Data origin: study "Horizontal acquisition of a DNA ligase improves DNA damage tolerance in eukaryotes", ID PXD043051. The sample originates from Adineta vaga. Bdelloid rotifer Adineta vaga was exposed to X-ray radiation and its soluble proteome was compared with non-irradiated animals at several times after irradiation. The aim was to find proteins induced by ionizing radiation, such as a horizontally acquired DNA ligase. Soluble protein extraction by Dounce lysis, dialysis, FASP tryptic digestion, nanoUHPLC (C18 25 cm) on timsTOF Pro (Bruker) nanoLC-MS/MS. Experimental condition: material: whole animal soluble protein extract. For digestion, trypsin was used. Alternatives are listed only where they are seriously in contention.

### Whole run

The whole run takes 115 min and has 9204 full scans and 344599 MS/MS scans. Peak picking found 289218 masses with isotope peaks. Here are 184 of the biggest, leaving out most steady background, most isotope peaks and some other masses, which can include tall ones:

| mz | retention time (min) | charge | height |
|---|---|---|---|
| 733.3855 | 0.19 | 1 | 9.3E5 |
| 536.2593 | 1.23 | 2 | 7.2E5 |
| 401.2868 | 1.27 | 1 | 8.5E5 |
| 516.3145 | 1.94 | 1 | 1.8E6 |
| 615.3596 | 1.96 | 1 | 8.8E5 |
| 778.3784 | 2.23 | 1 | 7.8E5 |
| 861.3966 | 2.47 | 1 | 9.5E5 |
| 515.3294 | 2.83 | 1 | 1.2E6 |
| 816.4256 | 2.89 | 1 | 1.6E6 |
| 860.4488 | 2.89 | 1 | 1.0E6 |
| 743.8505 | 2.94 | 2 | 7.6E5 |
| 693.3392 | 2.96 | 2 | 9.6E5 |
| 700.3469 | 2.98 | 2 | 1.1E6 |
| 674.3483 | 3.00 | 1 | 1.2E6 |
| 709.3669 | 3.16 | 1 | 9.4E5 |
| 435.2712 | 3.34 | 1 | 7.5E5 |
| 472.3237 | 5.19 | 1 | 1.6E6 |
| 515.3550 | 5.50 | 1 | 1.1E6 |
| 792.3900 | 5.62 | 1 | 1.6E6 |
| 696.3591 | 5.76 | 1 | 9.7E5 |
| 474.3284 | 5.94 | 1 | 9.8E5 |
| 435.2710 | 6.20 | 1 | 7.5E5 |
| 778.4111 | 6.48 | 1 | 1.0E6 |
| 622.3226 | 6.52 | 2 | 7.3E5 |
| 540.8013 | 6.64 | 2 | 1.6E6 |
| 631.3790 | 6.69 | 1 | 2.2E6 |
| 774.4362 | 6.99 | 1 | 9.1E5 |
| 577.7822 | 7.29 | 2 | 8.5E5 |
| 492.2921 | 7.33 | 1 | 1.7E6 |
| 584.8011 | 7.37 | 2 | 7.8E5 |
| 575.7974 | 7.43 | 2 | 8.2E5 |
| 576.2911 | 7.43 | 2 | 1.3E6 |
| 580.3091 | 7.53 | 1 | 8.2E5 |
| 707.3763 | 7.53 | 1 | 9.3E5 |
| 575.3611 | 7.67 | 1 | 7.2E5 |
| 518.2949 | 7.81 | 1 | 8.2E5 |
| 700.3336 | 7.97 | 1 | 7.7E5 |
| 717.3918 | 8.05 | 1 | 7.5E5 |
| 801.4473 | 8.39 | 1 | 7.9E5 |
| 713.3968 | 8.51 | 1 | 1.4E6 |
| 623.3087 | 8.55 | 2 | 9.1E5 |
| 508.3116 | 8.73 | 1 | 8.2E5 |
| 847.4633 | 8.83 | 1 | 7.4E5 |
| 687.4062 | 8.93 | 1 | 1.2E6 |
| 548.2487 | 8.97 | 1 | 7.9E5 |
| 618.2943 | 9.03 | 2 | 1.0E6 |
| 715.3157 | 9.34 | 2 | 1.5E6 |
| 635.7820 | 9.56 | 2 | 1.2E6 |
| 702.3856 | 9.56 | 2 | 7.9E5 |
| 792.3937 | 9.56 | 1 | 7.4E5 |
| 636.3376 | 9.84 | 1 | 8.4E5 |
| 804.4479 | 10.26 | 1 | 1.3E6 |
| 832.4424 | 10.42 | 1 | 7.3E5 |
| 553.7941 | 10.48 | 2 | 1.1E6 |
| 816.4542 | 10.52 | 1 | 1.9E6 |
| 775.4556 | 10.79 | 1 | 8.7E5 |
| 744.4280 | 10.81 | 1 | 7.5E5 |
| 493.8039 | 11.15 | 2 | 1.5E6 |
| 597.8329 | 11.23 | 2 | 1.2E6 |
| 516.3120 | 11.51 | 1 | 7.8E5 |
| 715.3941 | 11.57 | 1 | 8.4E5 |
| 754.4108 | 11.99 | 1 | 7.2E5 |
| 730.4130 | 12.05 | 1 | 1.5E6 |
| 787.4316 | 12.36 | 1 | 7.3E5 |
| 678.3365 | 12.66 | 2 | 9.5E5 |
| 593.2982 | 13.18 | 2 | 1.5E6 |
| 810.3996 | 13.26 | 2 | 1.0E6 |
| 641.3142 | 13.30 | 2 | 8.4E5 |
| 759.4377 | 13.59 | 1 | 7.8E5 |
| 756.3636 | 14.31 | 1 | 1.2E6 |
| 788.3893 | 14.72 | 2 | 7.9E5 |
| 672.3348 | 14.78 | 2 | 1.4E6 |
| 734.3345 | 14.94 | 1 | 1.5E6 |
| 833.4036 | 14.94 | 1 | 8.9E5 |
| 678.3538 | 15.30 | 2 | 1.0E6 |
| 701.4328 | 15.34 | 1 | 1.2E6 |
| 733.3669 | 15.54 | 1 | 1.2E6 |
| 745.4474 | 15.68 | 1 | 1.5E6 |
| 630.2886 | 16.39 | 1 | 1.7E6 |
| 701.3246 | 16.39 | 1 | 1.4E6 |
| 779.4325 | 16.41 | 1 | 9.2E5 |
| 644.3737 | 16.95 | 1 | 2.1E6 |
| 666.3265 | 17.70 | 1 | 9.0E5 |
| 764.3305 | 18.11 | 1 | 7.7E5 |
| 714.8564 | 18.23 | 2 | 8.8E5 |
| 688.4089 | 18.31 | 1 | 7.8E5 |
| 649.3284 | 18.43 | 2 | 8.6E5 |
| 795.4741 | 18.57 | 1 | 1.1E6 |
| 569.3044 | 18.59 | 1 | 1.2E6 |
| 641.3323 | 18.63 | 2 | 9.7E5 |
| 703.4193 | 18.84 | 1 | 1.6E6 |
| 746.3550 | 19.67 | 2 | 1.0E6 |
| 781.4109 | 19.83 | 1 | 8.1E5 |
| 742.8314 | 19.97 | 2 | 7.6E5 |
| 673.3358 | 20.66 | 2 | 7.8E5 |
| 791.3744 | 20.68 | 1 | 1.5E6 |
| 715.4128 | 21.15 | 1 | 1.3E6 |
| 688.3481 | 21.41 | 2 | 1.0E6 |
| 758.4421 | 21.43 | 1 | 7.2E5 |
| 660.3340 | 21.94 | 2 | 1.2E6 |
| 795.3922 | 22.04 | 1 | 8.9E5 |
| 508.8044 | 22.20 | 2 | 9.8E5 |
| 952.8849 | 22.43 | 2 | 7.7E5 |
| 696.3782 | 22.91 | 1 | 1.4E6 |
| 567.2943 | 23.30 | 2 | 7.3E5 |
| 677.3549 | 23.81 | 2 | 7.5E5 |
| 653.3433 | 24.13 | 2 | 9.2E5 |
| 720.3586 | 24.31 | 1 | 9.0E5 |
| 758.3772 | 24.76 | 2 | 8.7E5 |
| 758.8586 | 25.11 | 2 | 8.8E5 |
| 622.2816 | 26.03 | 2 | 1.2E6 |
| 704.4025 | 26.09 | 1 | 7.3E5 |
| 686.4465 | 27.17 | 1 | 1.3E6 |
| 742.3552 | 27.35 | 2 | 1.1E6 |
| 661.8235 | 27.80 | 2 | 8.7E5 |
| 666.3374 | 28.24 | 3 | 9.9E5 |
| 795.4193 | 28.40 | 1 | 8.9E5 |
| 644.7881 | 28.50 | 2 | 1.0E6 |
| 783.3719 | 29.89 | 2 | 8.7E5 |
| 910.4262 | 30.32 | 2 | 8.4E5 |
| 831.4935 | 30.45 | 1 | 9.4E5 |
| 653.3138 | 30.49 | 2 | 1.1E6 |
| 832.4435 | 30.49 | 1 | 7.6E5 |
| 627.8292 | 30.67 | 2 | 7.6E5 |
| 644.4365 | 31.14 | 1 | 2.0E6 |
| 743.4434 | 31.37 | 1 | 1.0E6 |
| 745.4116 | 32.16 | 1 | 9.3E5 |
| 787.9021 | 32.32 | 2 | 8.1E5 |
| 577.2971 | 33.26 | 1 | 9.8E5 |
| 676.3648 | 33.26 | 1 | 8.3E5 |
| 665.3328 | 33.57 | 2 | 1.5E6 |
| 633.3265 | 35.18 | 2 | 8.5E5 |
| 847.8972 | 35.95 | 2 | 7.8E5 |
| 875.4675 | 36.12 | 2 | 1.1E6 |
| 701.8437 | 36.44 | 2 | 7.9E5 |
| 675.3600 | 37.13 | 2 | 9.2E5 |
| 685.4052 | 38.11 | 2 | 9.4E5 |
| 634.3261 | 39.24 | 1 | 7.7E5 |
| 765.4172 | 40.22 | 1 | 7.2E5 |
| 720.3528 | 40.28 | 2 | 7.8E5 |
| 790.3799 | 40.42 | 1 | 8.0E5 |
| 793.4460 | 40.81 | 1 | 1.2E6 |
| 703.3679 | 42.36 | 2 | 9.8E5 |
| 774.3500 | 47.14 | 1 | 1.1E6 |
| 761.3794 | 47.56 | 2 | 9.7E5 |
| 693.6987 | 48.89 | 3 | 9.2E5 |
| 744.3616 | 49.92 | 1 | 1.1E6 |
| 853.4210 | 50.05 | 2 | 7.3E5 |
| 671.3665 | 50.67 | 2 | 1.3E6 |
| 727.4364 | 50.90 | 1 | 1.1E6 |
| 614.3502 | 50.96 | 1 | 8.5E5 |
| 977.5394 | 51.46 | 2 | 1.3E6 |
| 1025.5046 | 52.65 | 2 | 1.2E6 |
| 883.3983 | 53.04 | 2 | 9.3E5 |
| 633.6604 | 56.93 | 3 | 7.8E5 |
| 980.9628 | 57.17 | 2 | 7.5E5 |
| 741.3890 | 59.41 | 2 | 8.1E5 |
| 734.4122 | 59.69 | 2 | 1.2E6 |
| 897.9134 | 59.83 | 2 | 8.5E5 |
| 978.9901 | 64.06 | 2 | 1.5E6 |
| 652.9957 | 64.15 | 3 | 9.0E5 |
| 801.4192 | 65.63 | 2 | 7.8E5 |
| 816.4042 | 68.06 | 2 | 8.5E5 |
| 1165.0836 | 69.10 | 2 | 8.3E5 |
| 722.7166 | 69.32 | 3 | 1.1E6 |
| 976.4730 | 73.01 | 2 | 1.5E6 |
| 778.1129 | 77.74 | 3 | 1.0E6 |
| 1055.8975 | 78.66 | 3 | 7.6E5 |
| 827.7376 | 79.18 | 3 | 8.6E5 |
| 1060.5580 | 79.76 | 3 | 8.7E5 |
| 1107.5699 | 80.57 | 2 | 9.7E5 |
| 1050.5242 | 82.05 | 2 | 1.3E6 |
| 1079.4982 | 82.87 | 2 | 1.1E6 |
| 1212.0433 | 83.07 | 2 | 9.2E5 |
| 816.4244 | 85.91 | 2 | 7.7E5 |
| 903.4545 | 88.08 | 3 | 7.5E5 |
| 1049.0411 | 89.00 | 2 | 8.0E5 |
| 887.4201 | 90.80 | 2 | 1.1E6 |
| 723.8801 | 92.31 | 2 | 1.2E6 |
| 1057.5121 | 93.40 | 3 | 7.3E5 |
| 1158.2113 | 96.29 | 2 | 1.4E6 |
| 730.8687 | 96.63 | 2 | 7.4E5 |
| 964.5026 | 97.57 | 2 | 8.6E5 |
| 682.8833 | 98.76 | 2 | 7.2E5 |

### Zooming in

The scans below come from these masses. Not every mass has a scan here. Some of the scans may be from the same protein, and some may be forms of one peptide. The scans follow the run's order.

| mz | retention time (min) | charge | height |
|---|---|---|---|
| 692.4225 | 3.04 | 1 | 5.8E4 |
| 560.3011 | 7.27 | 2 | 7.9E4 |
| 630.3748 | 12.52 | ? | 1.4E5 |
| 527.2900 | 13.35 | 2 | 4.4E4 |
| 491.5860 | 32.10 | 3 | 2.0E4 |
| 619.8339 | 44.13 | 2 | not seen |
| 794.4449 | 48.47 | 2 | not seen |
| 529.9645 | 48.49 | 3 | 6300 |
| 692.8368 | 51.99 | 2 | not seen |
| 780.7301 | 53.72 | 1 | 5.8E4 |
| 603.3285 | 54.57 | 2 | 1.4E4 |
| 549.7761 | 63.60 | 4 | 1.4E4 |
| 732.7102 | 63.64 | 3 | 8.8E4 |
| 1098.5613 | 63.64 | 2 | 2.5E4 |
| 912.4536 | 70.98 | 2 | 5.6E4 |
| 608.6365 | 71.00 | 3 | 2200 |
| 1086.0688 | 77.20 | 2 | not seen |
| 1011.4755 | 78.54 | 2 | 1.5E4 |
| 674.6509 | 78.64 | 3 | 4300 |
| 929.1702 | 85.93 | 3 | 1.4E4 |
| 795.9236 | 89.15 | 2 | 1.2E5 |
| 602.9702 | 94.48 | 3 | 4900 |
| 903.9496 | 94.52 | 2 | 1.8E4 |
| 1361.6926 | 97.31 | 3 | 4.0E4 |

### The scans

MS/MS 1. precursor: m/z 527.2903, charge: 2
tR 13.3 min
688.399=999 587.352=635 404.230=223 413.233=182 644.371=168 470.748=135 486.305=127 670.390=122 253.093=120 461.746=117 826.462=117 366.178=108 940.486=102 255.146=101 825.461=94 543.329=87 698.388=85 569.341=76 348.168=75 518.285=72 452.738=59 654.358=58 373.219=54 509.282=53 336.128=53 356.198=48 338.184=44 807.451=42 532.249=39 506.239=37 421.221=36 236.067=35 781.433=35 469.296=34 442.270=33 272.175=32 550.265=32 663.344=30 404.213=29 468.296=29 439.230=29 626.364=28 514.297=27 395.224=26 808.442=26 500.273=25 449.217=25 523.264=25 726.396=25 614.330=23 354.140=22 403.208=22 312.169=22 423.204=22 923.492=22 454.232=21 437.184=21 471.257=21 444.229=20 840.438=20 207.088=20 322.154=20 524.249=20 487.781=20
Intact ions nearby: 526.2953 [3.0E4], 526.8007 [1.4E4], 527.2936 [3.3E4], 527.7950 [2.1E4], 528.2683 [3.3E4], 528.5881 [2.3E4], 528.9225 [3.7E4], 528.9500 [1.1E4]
Proposed peptides:
1. IDHTTLTPR, 0.99
Source protein: Phytanoyl-CoA dioxygenase (OKA104_LOCUS10850, A0A815IYI2, Adineta steineri)
Peak labels: int(DH) (253.093); y2-NH3 (255.146); y2 (272.175); int(DHT-H2O) (336.128); a3 (338.184); b3-H2O (348.168); int(DHT) (354.140); b3 (366.178); y3 (373.219); y7-H2O++ (404.230); y7++ (413.233); b4-H2O (449.217); y8-H2O++ (461.746); y4-H2O (468.296); y8++ (470.748); y4 (486.305); parent-H2O++ (518.285); b5-H2O (550.265); y5-H2O (569.341); y5 (587.352); b6-H2O (663.344); y6-H2O (670.390); y6 (688.399); y7-H2O (807.451); y7 (825.461); y8 (940.486)

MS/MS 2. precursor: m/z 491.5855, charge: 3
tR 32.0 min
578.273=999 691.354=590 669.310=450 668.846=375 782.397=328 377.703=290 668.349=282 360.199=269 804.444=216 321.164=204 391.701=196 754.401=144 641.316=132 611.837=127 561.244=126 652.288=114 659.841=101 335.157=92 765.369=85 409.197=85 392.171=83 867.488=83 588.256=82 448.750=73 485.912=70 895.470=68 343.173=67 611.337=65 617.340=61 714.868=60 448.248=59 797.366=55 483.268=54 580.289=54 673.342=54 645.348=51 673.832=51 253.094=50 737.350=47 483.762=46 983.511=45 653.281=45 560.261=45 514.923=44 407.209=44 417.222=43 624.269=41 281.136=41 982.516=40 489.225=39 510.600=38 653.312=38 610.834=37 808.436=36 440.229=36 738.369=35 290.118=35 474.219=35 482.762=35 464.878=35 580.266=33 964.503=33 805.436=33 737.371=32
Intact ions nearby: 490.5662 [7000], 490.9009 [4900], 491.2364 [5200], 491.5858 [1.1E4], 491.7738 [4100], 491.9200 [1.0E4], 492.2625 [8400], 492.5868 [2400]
Proposed peptides:
1. HDRPYLLSMANR, 0.99
Source protein: peptidylprolyl isomerase (XAT740_LOCUS8426, A0A814A720, Adineta ricciae)
Peak labels: b2 (253.094); int(SMA) (290.118); b5++ (335.157); y3-NH3 (343.173); y3 (360.199); b6++ (391.701); b3-NH3 (392.171); b3 (409.197); b7++ (448.248); y4-NH3 (474.219); b8-H2O++ (482.762); parent-NH3+++ (485.912); b4-NH3 (489.225); y5-H2O (560.261); y5-NH3 (561.244); y5 (578.273); y10++ (610.834); b11-NH3++ (641.316); b5-NH3 (652.288); y11-NH3++ (659.841); y11++ (668.349); y11++ 13C (668.846); b5 (669.310); y6-H2O (673.342); y6 (691.354); a6 (754.401); b6-NH3 (765.369); b6 (782.397); y7 (804.444); a7 (867.488); b7 (895.470); b8-H2O (964.503); b8 (982.516); b8 13C (983.511)

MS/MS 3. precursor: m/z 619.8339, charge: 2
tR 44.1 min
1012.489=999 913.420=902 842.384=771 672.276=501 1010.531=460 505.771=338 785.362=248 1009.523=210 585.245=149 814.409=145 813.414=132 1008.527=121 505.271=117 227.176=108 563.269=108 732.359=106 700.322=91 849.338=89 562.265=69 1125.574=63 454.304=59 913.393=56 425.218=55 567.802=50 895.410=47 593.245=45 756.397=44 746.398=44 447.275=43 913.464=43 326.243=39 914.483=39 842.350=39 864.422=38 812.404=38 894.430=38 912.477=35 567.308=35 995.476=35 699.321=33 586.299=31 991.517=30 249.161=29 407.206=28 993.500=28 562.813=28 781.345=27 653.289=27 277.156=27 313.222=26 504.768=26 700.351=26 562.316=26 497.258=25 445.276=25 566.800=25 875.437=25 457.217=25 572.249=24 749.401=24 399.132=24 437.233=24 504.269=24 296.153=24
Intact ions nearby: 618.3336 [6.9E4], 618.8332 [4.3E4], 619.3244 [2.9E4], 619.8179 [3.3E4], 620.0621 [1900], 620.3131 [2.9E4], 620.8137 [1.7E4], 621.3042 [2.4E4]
Proposed peptides:
1. LIVAGISC[Carbamidomethyl]YSR, 0.65
2. IIVAGISC[Carbamidomethyl]YSR, 0.35
These differ only by I and L, which have the same mass.
Source protein: Serine hydroxymethyltransferase (EDS130_LOCUS23474, A0A814TU18, Adineta ricciae)
Peak labels under the best match: b2 (227.176); b3 (326.243); y3-H2O (407.206); y3 (425.218); b5 (454.304); y8++ (457.217); y4 (585.245); y5 (672.276); y6 (785.362); y7 (842.384); y8-H2O (895.410); y8 (913.420); y9 (1012.489); y10 (1125.574)

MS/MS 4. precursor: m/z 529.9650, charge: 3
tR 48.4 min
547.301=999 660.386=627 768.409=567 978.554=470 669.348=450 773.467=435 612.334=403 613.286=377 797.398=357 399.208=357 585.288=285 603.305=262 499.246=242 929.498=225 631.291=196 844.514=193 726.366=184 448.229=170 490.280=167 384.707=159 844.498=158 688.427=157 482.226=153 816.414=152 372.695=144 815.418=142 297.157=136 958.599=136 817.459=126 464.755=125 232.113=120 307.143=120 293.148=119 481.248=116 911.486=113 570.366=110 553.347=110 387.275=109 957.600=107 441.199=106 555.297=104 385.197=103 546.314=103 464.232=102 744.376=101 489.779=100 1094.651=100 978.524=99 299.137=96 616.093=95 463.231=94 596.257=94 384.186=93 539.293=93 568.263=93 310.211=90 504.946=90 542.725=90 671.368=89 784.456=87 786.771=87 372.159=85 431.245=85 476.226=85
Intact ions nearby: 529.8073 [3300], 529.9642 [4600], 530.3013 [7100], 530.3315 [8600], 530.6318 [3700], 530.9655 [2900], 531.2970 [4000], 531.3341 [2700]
Proposed peptides:
1. EINHHLALIC[Carbamidomethyl]VLR, 0.99
Source protein: peptidylprolyl isomerase (XAT740_LOCUS8426, A0A814A720, Adineta ricciae)
Peak labels: b5-H2O++ (307.143); b6++ (372.695); y3 (387.275); b7-H2O++ (399.208); b8++ (464.755); b4-H2O (476.226); y4 (547.301); a5 (603.305); b5-H2O (613.286); b5 (631.291); y5 (660.386); b6-H2O (726.366); b6 (744.376); y6 (773.467); b7-H2O (797.398); b7 (815.418); y7 (844.514); b8-NH3 (911.486); y8 (957.600); y9 (1094.651)

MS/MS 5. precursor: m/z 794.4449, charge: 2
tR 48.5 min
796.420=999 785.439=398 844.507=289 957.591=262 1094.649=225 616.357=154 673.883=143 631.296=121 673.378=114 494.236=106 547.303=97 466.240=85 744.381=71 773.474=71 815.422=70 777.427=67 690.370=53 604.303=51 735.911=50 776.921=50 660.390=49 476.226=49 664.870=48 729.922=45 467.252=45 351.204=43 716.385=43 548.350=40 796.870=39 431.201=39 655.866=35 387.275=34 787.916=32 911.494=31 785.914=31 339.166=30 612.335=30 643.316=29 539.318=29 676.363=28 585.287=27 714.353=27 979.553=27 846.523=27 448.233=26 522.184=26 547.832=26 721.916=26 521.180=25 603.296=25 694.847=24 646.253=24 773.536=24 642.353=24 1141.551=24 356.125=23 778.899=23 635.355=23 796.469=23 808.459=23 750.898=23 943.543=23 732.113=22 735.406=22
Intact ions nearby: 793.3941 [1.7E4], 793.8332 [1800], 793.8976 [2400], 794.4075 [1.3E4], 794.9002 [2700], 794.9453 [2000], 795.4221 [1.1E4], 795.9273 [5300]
Same neutral mass as scan 4, at another charge and at about the same time. The peaks in common include that scan's b7, y3, y4, y5, y6, y7, y8 and y9.
Proposed peptides:
1. EINHHLALIC[Carbamidomethyl]VLR, 0.99
Source protein: peptidylprolyl isomerase (XAT740_LOCUS8426, A0A814A720, Adineta ricciae)
Peak labels: b3-H2O (339.166); y3 (387.275); a4 (466.240); b4-H2O (476.226); b4 (494.236); y9-NH3++ (539.318); y4 (547.303); y9++ (547.832); y10++ (616.357); b5 (631.296); y5 (660.390); y11-NH3++ (664.870); y11++ (673.378); y11++ 13C (673.883); a6 (716.385); y12++ (729.922); b6 (744.381); y6 (773.474); parent-H2O++ (785.439); b7 (815.422); y7 (844.507); y8 (957.591); y9 (1094.649)

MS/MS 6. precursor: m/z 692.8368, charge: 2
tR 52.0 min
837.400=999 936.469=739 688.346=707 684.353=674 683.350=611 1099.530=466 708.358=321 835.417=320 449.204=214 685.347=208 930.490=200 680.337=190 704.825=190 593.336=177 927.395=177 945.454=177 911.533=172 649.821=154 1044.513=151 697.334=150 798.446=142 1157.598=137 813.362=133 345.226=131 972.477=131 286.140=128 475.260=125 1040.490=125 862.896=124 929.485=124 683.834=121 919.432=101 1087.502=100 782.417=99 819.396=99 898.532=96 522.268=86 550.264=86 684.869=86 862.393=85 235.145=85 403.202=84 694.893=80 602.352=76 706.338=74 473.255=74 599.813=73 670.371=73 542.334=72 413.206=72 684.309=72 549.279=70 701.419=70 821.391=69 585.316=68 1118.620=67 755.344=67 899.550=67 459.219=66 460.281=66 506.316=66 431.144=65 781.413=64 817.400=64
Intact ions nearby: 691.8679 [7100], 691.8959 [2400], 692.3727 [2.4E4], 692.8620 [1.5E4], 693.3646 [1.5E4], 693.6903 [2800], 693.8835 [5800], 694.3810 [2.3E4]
Proposed peptides:
1. SPIDHFPMDGIR, 0.80
Source protein: Smad anchor for receptor activation-like C-terminal domain-containing protein (EDS130_LOCUS27690, A0A814ETA1, Adineta ricciae), if the peptide is right
Peak labels: y3 (345.226); b4 (413.206); a5 (522.268); b5 (550.264); parent-H2O++ (683.834); y6 (688.346); b6 (697.334); y7-H2O (817.400); y7 (835.417); y8 (972.477); y9 (1087.502)

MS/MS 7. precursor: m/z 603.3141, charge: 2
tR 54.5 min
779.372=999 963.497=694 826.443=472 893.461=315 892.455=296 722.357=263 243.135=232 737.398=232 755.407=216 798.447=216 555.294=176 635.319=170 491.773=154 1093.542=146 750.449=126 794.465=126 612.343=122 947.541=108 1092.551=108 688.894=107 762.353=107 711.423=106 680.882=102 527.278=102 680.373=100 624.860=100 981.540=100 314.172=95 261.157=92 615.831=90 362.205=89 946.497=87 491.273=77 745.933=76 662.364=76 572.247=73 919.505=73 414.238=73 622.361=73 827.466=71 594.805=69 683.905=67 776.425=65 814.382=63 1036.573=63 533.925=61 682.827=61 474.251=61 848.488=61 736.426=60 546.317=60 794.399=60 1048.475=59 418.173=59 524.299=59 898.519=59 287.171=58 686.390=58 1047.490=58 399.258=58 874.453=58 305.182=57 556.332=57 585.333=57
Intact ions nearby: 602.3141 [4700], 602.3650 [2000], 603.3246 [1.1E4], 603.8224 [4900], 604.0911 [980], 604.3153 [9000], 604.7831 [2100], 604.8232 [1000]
Proposed peptides:
1. LEALGSC[Carbamidomethyl]LTNK, 0.99
Source protein: Serine hydroxymethyltransferase (EDS130_LOCUS23474, A0A814TU18, Adineta ricciae)
Peak labels: b2 (243.135); y2 (261.157); b3 (314.172); y3 (362.205); parent-NH3++ (594.805); y5 (635.319); y6 (722.357); y7-NH3 (762.353); y7 (779.372); y8-H2O (874.453); y8 (892.455); y8 13C (893.461); y9 (963.497); y10 (1092.551)

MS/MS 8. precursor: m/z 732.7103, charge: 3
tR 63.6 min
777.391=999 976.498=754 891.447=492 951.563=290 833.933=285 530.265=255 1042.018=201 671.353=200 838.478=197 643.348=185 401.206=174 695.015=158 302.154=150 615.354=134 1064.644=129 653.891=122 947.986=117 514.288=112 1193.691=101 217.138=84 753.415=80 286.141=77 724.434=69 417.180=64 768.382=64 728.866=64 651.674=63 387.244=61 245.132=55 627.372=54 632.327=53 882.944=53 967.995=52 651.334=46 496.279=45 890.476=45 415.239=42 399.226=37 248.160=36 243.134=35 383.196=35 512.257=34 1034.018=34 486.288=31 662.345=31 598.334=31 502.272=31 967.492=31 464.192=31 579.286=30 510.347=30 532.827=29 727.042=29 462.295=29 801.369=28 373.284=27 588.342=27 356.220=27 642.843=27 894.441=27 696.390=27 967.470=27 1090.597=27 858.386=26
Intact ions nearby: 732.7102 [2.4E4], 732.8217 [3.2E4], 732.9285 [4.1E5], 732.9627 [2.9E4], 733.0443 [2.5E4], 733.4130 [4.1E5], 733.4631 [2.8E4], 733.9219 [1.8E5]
Proposed peptides:
1. LMGLDLPDGGHLSHGYATLTK, 0.99
Source protein: Serine hydroxymethyltransferase (EDS130_LOCUS23474, A0A814TU18, Adineta ricciae)
Peak labels: a2 (217.138); b2 (245.132); y2 (248.160); int(GLD) (286.141); b3 (302.154); int(LPDG) (383.196); a4 (387.244); int(GLDL) (399.226); b4 (415.239); int(MGLD) (417.180); y4 (462.295); int(PDGGH) (464.192); a5 (502.272); b5-H2O (512.257); b5 (530.265); a6 (615.354); y18+++ (632.327); y12++ (642.843); b6 (643.348); y19+++ (651.334); y19+++ 13C (651.674); y13-H2O++ (662.345); y13++ (671.353); y20+++ (695.015); y6 (696.390); parent-NH3+++ (727.042); y14++ (728.866); y7 (753.415); y15-H2O++ (768.382); y15++ (777.391); y16++ (833.933); y17-NH3++ (882.944); y8 (890.476); y17++ (891.447); b9-H2O (894.441); y18++ (947.986); y19-H2O++ (967.492); y19-NH3++ (967.995); y19++ (976.498); y20++ (1042.018); y10 (1090.597)
Probably co-isolated: GTIEIINDVHLIK/2 at m/z 732.93, with y3 (373.284); b4 (401.206); b5 (514.288); b6 (627.372); y6 (724.434); y7 (838.478); y8 (951.563); y9 (1064.644); y10 (1193.691)

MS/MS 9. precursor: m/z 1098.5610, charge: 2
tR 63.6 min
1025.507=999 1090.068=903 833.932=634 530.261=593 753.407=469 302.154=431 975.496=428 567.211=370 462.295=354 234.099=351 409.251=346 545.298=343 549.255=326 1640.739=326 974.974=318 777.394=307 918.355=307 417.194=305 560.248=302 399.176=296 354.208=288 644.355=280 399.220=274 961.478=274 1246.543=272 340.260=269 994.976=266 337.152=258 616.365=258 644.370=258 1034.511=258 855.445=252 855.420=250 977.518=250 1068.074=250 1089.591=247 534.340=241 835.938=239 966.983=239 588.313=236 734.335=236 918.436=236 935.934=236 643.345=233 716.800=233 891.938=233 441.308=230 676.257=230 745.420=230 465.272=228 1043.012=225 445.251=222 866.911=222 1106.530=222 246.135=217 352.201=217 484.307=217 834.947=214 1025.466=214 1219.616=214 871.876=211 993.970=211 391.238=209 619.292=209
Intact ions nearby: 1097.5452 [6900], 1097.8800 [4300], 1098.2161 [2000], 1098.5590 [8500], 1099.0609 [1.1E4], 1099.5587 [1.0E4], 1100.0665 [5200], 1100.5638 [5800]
The same neutral mass as scan 8, at another charge and at about the same time. The peaks in common include that scan's b3, b5, b6, y4, y7, y15++ and y16++.
Proposed peptides:
1. LMGLDLPDGGHLSHGYATLTK, 0.99
Source protein: Serine hydroxymethyltransferase (EDS130_LOCUS23474, A0A814TU18, Adineta ricciae)
Peak labels: b3 (302.154); y4 (462.295); b5 (530.261); b6 (643.345); y7 (753.407); y15++ (777.394); y16++ (833.932); b8 (855.420); b18++ (918.436); b19++ (974.974); y9 (977.518); b20++ (1025.507); b11 (1106.530); b12 (1219.616)

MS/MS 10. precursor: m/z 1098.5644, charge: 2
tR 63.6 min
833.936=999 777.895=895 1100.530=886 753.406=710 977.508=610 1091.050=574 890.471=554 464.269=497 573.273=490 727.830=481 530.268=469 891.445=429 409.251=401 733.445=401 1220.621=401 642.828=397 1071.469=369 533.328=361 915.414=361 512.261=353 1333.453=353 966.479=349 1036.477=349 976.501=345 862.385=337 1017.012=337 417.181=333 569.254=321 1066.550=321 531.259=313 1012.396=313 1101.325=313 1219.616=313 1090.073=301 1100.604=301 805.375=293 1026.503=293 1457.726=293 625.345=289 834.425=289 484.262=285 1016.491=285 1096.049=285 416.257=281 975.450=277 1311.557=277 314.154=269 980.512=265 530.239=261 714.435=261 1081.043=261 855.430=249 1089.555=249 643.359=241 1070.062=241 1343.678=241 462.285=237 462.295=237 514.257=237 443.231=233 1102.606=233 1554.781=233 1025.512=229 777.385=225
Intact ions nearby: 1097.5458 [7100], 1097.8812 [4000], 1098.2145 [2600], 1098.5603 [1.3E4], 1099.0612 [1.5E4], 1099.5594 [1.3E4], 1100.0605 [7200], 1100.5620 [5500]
The same neutral mass as scan 8, at another charge and at about the same time. The peaks in common include scan 8's y4, y7, y8, y12++, y15++, y16++, y17++ and y19++.
Proposed peptides:
1. LMGLDLPDGGHLSHGYATLTK, 0.99
Source protein: Serine hydroxymethyltransferase (EDS130_LOCUS23474, A0A814TU18, Adineta ricciae)
Peak labels: int(MGLD) (417.181); y4 (462.295); b5-H2O (512.261); b5 (530.268); y5 (533.328); b6-H2O (625.345); y12++ (642.828); b6 (643.359); y7 (753.406); y15++ (777.385); y16++ (833.936); b8 (855.430); y8 (890.471); y17++ (891.445); y19++ (976.501); y9 (977.508); b20-H2O++ (1016.491); b20++ (1025.512); parent-H2O++ (1089.555); b12 (1219.616); b12 13C (1220.621)

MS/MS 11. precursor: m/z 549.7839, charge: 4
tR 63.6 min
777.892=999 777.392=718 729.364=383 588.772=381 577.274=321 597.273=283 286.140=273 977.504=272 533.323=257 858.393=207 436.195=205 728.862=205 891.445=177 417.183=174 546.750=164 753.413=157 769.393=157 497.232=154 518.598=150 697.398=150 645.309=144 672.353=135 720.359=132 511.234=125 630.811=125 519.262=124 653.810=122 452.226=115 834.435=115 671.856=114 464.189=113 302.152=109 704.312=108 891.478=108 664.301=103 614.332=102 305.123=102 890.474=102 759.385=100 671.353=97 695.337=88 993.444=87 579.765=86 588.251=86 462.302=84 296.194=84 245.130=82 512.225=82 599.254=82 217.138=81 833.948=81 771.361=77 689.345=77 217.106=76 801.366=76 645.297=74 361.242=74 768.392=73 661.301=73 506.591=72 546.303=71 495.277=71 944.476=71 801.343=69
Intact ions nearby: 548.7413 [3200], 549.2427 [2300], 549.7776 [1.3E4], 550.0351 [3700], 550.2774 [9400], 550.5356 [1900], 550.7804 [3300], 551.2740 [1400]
The same neutral mass as scan 9, in a different charge state and at about the same time. Shared peaks include that scan's b3, y7, y9 and y15++.
Proposed peptides:
1. LMGLDLPDGGHLSHGYATLTK, 0.99
Source protein: Serine hydroxymethyltransferase (EDS130_LOCUS23474, A0A814TU18, Adineta ricciae)
Peak labels: a2 (217.138); b2 (245.130); int(GLD) (286.140); b3 (302.152); y3 (361.242); int(MGLD) (417.183); int(PDGGH) (464.189); y15+++ (518.598); y5 (533.323); int(PDGGHL) (577.274); y11++ (614.332); y13++ (671.353); y13++ 13C (671.856); y13++ 13C2 (672.353); y14-NH3++ (720.359); y14++ (728.862); y7 (753.413); y15-H2O++ (768.392); y15++ (777.392); y15++ 13C (777.892); y8 (890.474); y17++ (891.445); y8 13C (891.478); y9 (977.504)

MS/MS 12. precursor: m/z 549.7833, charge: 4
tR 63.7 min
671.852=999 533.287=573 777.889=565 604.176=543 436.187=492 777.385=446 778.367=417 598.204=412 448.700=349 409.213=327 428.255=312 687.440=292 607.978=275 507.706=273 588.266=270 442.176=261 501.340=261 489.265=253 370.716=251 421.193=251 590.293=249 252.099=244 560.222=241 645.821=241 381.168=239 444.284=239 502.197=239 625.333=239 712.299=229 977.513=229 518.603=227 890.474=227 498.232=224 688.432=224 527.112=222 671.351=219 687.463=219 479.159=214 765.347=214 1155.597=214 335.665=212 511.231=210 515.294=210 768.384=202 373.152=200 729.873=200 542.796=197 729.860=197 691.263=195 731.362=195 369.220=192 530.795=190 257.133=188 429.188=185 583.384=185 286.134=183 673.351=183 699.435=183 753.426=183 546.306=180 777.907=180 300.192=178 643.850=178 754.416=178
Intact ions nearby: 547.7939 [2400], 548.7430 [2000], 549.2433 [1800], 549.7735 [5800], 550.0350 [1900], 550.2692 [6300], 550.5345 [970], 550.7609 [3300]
Same precursor as scan 11 and at about the same time. The peaks in common include that scan's y7, y8, y9, y13++, y15++ and y15+++.
Proposed peptides:
1. LMGLDLPDGGHLSHGYATLTK, 0.90
Source protein: Serine hydroxymethyltransferase (EDS130_LOCUS23474, A0A814TU18, Adineta ricciae)
Peak labels: y4-H2O (444.284); y9++ (489.265); y15+++ (518.603); b6-H2O (625.333); y13++ (671.351); y7 (753.426); y15-H2O++ (768.384); y15++ (777.385); y15++ 13C (777.889); y8 (890.474); y9 (977.513)

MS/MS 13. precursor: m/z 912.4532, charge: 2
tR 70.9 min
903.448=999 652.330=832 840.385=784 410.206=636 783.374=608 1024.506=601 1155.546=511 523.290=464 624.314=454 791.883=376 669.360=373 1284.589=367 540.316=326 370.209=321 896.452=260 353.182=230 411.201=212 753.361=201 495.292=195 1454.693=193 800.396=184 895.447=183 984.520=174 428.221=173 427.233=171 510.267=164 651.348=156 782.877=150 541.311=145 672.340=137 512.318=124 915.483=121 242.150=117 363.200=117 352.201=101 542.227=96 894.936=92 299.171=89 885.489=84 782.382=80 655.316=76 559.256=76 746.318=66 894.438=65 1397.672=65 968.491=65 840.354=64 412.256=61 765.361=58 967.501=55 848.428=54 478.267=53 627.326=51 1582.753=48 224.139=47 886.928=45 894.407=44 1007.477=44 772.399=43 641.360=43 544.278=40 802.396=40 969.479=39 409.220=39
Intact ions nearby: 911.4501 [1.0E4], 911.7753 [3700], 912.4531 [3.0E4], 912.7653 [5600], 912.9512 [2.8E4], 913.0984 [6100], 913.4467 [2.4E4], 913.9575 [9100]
Proposed peptides:
1. QIQGLEMIASENFTSR, 0.99
Source protein: Serine hydroxymethyltransferase (EDS130_LOCUS23474, A0A814TU18, Adineta ricciae)
Peak labels: b2-H2O (224.139); b2 (242.150); int(IQG) (299.171); b3-H2O (352.201); b3-NH3 (353.182); y3 (363.200); b3 (370.209); b4-H2O (409.220); b4-NH3 (410.206); int(IQGL) (412.256); b4 (427.233); y4 (510.267); a5 (512.318); b5-NH3 (523.290); b5 (540.316); y5 (624.314); a6 (641.360); b6-H2O (651.348); b6-NH3 (652.330); b6 (669.360); y6 (753.361); a7 (772.399); b7-H2O (782.382); y14-H2O++ (782.877); b7-NH3 (783.374); y14++ (791.883); b7 (800.396); y7 (840.385); y15++ (848.428); b8-NH3 (896.452); parent-H2O++ (903.448); b9-NH3 (967.501); b9 (984.520); y9-NH3 (1007.477); y9 (1024.506); y10 (1155.546); y11 (1284.589); y12 (1397.672); y13 (1454.693); y14 (1582.753)

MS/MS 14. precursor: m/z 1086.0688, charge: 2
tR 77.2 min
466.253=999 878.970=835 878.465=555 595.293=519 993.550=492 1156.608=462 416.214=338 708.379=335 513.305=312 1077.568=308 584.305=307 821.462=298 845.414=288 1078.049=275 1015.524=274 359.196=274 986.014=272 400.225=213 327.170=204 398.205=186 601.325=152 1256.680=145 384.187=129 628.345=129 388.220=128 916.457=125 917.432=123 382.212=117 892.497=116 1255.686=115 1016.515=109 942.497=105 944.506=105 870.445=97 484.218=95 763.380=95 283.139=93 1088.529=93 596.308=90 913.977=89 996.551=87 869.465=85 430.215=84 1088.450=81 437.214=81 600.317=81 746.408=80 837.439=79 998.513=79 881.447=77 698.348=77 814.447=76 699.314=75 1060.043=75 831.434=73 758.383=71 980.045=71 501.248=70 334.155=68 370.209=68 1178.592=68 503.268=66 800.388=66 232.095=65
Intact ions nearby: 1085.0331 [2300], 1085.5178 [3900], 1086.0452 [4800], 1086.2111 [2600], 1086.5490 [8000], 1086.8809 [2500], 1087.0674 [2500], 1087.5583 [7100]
Proposed peptides:
1. SLSGAPANFAVYTALLEPHGR, 0.99
Source protein: Serine hydroxymethyltransferase (EDS130_LOCUS23474, A0A814TU18, Adineta ricciae)
Peak labels: int(PAN) (283.139); b4-H2O (327.170); a5 (388.220); b5-H2O (398.205); b5 (416.214); y4 (466.253); int(PANFA) (501.248); b7 (584.305); y5 (595.293); int(PANFAV) (600.317); y11++ (628.345); b8 (698.348); y6 (708.379); y7 (821.462); b9 (845.414); y16-H2O++ (869.465); y16++ (878.465); y16++ 13C (878.970); y8 (892.497); y17++ (913.977); b10 (916.457); y18++ (942.497); y19++ (986.014); y9 (993.550); b11-NH3 (998.513); b11 (1015.524); parent-NH3++ (1077.568); y10 (1156.608); b12 (1178.592); y11 (1255.686); y11 13C (1256.680)

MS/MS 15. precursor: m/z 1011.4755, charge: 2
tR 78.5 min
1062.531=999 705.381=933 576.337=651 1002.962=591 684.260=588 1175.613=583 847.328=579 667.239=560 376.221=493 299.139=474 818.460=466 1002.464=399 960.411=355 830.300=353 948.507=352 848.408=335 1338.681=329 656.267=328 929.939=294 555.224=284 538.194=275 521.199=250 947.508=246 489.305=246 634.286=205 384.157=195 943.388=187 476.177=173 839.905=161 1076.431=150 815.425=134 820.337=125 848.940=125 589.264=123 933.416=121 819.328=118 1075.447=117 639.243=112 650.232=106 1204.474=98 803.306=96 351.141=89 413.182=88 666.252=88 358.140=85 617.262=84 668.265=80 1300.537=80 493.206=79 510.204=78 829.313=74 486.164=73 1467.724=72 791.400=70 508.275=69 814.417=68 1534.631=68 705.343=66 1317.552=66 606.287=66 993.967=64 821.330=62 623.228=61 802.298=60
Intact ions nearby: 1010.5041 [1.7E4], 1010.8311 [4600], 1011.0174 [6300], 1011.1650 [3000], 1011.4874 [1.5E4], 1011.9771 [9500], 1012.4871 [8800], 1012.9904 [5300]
Proposed peptides:
1. YYGGNEYIDEIESLTQK, 0.99
Source protein: Serine hydroxymethyltransferase (EDS130_LOCUS23474, A0A814TU18, Adineta ricciae)
Peak labels: a2 (299.139); y3 (376.221); b3 (384.157); y4 (489.305); b5-NH3 (538.194); b5 (555.224); y5 (576.337); a6 (656.267); b6-H2O (666.252); b6-NH3 (667.239); b6 (684.260); y6 (705.381); y13++ (791.400); y7 (818.460); a7 (819.328); a7 13C (820.337); b7-H2O (829.313); b7-NH3 (830.300); y15-NH3++ (839.905); b7 (847.328); y15++ (848.408); y16++ (929.939); b8-NH3 (943.388); y8 (947.508); b8 (960.411); parent-H2O++ (1002.464); parent-NH3++ (1002.962); y9 (1062.531); b9 (1075.447); y10 (1175.613); b10 (1204.474); b11-NH3 (1300.537); b11 (1317.552); y11 (1338.681); y12 (1467.724)

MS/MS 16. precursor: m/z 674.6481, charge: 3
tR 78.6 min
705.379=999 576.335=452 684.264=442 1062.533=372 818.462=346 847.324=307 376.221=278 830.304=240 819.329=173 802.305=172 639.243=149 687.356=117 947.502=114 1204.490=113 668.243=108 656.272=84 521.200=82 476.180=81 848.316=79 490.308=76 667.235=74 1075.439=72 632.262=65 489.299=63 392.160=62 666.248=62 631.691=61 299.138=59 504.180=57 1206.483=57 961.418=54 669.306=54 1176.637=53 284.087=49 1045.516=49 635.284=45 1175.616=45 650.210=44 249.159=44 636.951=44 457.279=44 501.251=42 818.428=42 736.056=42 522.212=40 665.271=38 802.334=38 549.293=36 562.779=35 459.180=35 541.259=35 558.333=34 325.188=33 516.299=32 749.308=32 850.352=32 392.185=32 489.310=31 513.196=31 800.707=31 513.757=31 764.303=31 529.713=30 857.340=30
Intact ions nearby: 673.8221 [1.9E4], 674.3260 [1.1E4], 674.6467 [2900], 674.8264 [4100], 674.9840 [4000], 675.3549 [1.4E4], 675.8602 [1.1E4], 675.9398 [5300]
The same neutral mass as scan 15, in a different charge state and at about the same time. The peaks in common include scan 15's y3, y4, y5, y6, y7, y8, y9 and y10.
Proposed peptides:
1. YYGGNEYIDEIESLTQK, 0.99
Source protein: Serine hydroxymethyltransferase (EDS130_LOCUS23474, A0A814TU18, Adineta ricciae)
Peak labels: a2 (299.138); y3 (376.221); int(YGGN) (392.160); int(YID) (392.185); y4 (489.299); y5 (576.335); a6 (656.272); b6-H2O (666.248); b6-NH3 (667.235); b6 (684.264); y6 (705.379); y7 (818.462); a7 (819.329); b7-NH3 (830.304); b7 (847.324); y8 (947.502); y9-NH3 (1045.516); y9 (1062.533); b9 (1075.439); y10 (1175.616); b10 (1204.490)

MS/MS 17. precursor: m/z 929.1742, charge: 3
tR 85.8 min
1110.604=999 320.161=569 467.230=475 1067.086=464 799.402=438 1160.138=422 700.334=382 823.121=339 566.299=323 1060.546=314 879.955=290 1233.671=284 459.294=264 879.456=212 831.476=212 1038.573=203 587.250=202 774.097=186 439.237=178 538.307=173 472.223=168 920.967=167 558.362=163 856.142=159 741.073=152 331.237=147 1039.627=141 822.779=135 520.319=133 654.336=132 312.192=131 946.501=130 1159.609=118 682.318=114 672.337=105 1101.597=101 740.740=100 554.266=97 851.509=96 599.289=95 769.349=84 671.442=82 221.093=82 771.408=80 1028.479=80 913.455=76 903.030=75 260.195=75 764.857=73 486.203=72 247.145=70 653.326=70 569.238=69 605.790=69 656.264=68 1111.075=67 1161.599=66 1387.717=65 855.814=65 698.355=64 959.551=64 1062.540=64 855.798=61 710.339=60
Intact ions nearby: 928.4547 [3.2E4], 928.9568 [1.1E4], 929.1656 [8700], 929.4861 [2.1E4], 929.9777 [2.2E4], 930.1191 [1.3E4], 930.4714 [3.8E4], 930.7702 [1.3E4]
Proposed peptides:
1. GYVFVSGGTDTHLALLDLRPLGLDGAK, 0.90
Source protein: Serine hydroxymethyltransferase (EDS130_LOCUS23474, A0A814TU18, Adineta ricciae)
Peak labels: b2 (221.093); b3 (320.161); a4 (439.237); b4 (467.230); y10++ (520.319); a5 (538.307); b5 (566.299); b6 (653.326); b7 (710.339); y24+++ (822.779); y16++ (851.509); y18++ (959.551); y20++ (1038.573); y10 (1039.627); y21++ (1067.086); y22-H2O++ (1101.597); y22++ (1110.604); y23++ (1160.138); y24++ (1233.671)

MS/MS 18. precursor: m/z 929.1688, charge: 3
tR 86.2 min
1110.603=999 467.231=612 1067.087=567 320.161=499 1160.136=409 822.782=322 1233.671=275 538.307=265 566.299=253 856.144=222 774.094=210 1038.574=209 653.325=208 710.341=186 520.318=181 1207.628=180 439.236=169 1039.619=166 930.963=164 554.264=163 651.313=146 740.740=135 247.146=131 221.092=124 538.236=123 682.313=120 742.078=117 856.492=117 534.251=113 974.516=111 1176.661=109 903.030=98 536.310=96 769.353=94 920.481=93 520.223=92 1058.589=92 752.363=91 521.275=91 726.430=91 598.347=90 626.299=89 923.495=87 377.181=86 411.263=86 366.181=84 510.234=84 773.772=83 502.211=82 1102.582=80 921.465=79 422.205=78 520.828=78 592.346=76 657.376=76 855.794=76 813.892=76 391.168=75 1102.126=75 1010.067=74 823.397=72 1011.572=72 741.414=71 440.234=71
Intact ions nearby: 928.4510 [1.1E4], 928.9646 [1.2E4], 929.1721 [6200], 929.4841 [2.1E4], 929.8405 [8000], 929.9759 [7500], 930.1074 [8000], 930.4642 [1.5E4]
The same precursor as scan 17 and at about the same time. Shared peaks include scan 17's y10, y10++, y20++, y21++, y22++, y23++, y24++ and y24+++.
Proposed peptides:
1. GYVFVSGGTDTHLALLDLRPLGLDGAK, 0.90
Source protein: Serine hydroxymethyltransferase (EDS130_LOCUS23474, A0A814TU18, Adineta ricciae)
Peak labels: b2 (221.092); int(VF) (247.146); b3 (320.161); a4 (439.236); b4 (467.231); y10++ (520.318); b5 (566.299); b6 (653.325); y14++ (726.430); y24+++ (822.782); b18-H2O++ (921.465); parent-NH3+++ (923.495); y19++ (1010.067); y20++ (1038.574); y10 (1039.619); y21++ (1067.087); y22++ (1110.603); y23++ (1160.136); y24++ (1233.671)

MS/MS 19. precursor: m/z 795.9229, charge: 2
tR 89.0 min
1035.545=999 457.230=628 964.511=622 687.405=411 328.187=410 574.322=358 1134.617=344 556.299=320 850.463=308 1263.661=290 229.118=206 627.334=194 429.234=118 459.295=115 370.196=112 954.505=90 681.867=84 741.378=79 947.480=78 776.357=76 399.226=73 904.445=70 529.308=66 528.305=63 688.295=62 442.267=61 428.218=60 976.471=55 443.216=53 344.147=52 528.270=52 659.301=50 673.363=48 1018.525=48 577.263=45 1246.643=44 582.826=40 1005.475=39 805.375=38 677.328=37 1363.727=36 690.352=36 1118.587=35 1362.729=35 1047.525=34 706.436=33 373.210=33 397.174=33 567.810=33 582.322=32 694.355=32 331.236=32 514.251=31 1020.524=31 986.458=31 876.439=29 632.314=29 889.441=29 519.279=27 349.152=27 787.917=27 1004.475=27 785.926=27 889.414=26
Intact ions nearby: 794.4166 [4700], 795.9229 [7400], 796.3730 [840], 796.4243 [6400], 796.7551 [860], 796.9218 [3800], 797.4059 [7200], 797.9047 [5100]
Proposed peptides: unknown

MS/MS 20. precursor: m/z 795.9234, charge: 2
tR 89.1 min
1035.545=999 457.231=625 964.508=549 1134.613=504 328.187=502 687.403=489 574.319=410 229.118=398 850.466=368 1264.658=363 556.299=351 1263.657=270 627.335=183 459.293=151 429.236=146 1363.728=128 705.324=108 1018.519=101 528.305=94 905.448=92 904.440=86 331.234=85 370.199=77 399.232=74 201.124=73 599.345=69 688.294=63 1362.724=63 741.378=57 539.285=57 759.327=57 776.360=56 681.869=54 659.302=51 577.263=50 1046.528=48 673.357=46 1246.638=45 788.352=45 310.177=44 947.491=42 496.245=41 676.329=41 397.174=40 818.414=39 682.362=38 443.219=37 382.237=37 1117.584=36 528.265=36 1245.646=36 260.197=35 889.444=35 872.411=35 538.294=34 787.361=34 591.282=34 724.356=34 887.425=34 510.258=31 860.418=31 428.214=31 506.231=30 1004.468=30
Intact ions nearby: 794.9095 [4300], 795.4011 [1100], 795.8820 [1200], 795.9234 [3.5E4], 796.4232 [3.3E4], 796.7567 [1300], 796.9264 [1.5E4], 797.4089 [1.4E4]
Proposed peptides: unidentified

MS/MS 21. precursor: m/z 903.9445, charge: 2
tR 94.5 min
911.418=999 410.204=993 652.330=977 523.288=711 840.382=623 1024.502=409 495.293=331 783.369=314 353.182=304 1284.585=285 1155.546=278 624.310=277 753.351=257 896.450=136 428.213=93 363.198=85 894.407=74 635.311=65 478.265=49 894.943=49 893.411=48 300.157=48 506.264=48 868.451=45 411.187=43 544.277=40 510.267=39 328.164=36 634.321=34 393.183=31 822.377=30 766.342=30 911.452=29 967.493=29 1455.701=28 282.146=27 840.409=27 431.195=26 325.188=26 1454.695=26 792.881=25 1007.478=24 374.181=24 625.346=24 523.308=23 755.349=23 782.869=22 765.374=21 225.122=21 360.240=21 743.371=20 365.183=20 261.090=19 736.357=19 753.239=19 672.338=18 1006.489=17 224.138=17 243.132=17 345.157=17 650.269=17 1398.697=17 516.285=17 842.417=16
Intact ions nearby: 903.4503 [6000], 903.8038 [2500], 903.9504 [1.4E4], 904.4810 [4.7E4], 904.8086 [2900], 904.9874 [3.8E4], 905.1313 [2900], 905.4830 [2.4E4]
Compared with scan 13, this peptide measures about 17.02 Da lighter. The peaks in common include that scan's y4, y5, y6, y7, y9, y10, y11 and y13. Moved by the same mass: scan 13's b3 to 353.182, b5 to 523.288, b6 to 652.330, b7 to 783.369, b9 to 967.493.
Proposed peptides:
1. [Gln->pyro-Glu]-QIQGLEMIASENFTSR, 0.99
Source protein: Serine hydroxymethyltransferase (EDS130_LOCUS23474, A0A814TU18, Adineta ricciae)
Peak labels: b2 (225.122); int(LE) (243.132); int(EM) (261.090); int(GLE-H2O) (282.146); int(GLE) (300.157); a3 (325.188); b3 (353.182); y3 (363.198); b4 (410.204); int(QGLE) (428.213); int(GLEM) (431.195); a5 (495.293); b5-NH3 (506.264); y4 (510.267); b5 (523.288); y5 (624.310); b6-H2O (634.321); b6-NH3 (635.311); b6 (652.330); y6 (753.351); b7-NH3 (766.342); y14-H2O++ (782.869); b7 (783.369); y7-H2O (822.377); y7 (840.382); y8-H2O (893.411); parent-H2O++ (894.943); b8 (896.450); y8 (911.418); b9 (967.493); y9-H2O (1006.489); y9-NH3 (1007.478); y9 (1024.502); y10 (1155.546); y11 (1284.585); y13 (1454.695); y13 13C (1455.701)

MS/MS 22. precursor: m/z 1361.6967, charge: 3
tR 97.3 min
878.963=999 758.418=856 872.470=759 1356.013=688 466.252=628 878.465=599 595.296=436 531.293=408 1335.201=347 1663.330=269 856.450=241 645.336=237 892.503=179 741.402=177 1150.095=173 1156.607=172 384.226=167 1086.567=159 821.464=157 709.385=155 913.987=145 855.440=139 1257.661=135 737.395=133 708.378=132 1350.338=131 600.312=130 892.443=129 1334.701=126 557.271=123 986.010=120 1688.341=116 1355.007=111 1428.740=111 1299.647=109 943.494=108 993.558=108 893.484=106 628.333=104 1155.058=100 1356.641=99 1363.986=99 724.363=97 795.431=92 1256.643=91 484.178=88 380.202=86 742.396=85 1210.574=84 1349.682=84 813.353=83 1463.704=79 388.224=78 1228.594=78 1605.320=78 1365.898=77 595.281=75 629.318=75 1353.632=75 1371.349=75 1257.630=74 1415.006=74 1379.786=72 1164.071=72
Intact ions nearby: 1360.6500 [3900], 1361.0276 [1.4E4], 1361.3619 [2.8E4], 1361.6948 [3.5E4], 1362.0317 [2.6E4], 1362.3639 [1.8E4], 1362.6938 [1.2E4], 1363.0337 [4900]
Proposed peptides:
1. ALQAFDLNPEEWGVNVQSLSGAPANFAVYTALLEPHGR at M+1, 0.99
Source protein: Serine hydroxymethyltransferase (EDS130_LOCUS23474, A0A814TU18, Adineta ricciae)
Peak labels: b4 (384.226); y4 (466.252); b5 (531.293); y5 (595.296); int(PANFAV) (600.312); y11++ (628.333); y6 (708.378); y6 13C (709.385); y13++ (737.395); b7-H2O (741.402); y7 (821.464); b8-H2O (855.440); b8-H2O 13C (856.450); y16++ (878.465); y16++ 13C (878.963); y8 (892.503); y17++ (913.987); y19++ (986.010); y9 (993.558); y22++ (1150.095); y10 (1156.607); b11-H2O (1210.574); b11 (1228.594); y24++ (1256.643); y26++ (1334.701); y26++ 13C (1335.201); y30++ (1605.320)

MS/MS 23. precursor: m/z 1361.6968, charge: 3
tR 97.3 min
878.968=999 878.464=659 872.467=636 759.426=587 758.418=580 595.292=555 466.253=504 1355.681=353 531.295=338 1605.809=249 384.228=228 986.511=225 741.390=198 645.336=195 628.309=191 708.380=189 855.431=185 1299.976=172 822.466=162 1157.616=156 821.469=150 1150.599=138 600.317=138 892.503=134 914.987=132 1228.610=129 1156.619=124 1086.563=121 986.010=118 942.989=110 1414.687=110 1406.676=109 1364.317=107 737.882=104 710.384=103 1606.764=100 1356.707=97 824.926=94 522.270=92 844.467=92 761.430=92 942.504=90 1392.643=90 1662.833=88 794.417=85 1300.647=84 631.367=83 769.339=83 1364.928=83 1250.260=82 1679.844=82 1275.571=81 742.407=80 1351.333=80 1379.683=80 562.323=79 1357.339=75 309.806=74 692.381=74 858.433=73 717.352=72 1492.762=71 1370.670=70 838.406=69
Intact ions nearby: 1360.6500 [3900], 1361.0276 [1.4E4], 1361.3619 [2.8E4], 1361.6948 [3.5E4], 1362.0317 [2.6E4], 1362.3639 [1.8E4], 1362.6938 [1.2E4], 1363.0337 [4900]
Relative to scan 14, the neutral mass is about 1911.95 Da heavier. Shared peaks include scan 14's y4, y5, y6, y7, y8 and y10.
Proposed peptides:
1. ALQAFDLNPEEWGVNVQSLSGAPAN[Deamidated]FAVYTALLEPHGR, 0.70
Source protein: Serine hydroxymethyltransferase (EDS130_LOCUS23474, A0A814TU18, Adineta ricciae), if the peptide is right
Peak labels: b4 (384.228); y4 (466.253); b5 (531.295); y5 (595.292); b6-H2O (628.309); y6 (708.380); b7-H2O (741.390); y7 (821.469); b8-H2O (855.431); y16++ (878.968); y8 (892.503); y18++ (942.989); y19++ (986.511); y21++ (1086.563); y22++ (1150.599); y10 (1156.619); y10 13C (1157.616); b11 (1228.610); parent-H2O+++ (1355.681); b12 (1414.687); y28++ (1492.762); y30++ (1605.809); y31++ (1662.833)

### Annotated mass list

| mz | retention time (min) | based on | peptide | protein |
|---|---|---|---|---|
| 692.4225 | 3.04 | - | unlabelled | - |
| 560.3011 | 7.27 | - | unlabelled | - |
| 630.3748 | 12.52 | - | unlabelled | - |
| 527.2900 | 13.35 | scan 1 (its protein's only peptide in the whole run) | IDHTTLTPR | Phytanoyl-CoA dioxygenase (A0A815IYI2) (rests on one peptide) |
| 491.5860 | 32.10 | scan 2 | HDRPYLLSMANR | peptidylprolyl isomerase (A0A814A720) |
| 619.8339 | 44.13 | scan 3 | LIVAGISC[Carbamidomethyl]YSR (I or L uncertain) | Serine hydroxymethyltransferase (A0A814TU18) |
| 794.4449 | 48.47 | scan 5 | EINHHLALIC[Carbamidomethyl]VLR | peptidylprolyl isomerase (A0A814A720) |
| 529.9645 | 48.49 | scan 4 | EINHHLALIC[Carbamidomethyl]VLR | peptidylprolyl isomerase (A0A814A720) |
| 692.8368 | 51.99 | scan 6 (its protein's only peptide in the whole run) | SPIDHFPMDGIR (uncertain) | Smad anchor for receptor activation-like C-terminal domain-containing protein (A0A814ETA1), if the peptide is right (rests on one peptide) |
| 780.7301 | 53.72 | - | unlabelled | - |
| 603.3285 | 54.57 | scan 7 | LEALGSC[Carbamidomethyl]LTNK | Serine hydroxymethyltransferase (A0A814TU18) |
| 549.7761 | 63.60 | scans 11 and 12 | LMGLDLPDGGHLSHGYATLTK | Serine hydroxymethyltransferase (A0A814TU18) |
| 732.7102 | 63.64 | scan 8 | LMGLDLPDGGHLSHGYATLTK | Serine hydroxymethyltransferase (A0A814TU18) |
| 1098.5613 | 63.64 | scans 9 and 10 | LMGLDLPDGGHLSHGYATLTK | Serine hydroxymethyltransferase (A0A814TU18) |
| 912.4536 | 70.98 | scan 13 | QIQGLEMIASENFTSR | Serine hydroxymethyltransferase (A0A814TU18) |
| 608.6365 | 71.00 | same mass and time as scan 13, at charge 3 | QIQGLEMIASENFTSR | Serine hydroxymethyltransferase (A0A814TU18) |
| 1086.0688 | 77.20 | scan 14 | SLSGAPANFAVYTALLEPHGR | Serine hydroxymethyltransferase (A0A814TU18) |
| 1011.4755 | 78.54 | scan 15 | YYGGNEYIDEIESLTQK | Serine hydroxymethyltransferase (A0A814TU18) |
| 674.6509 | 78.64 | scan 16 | YYGGNEYIDEIESLTQK | Serine hydroxymethyltransferase (A0A814TU18) |
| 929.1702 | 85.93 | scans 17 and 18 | GYVFVSGGTDTHLALLDLRPLGLDGAK | Serine hydroxymethyltransferase (A0A814TU18) |
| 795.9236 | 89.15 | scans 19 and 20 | unlabelled | - |
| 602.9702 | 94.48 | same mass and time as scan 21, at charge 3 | [Gln->pyro-Glu]-QIQGLEMIASENFTSR | Serine hydroxymethyltransferase (A0A814TU18) |
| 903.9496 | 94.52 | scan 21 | [Gln->pyro-Glu]-QIQGLEMIASENFTSR | Serine hydroxymethyltransferase (A0A814TU18) |
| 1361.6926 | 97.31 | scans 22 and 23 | ALQAFDLNPEEWGVNVQSLSGAPANFAVYTALLEPHGR at M+1 | Serine hydroxymethyltransferase (A0A814TU18) |

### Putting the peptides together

- Scans 2, 4 and 5: 2 peptides of peptidylprolyl isomerase (XAT740_LOCUS8426, A0A814A720, Adineta ricciae). These scans cover residues 101-112 and 1287-1299 of its 1337 residues.
- Scans 3, 7, 8, 9, 10, 11, 12, 13, 14, 15, 16, 17, 18, 21 and 22: 8 peptides of Serine hydroxymethyltransferase (EDS130_LOCUS23474, A0A814TU18, Adineta ricciae). These scans cover residues 50-65, 68-78, 88-104, 106-164, 203-213 and 357-383 of its 498 residues. Scan 23 may belong here too.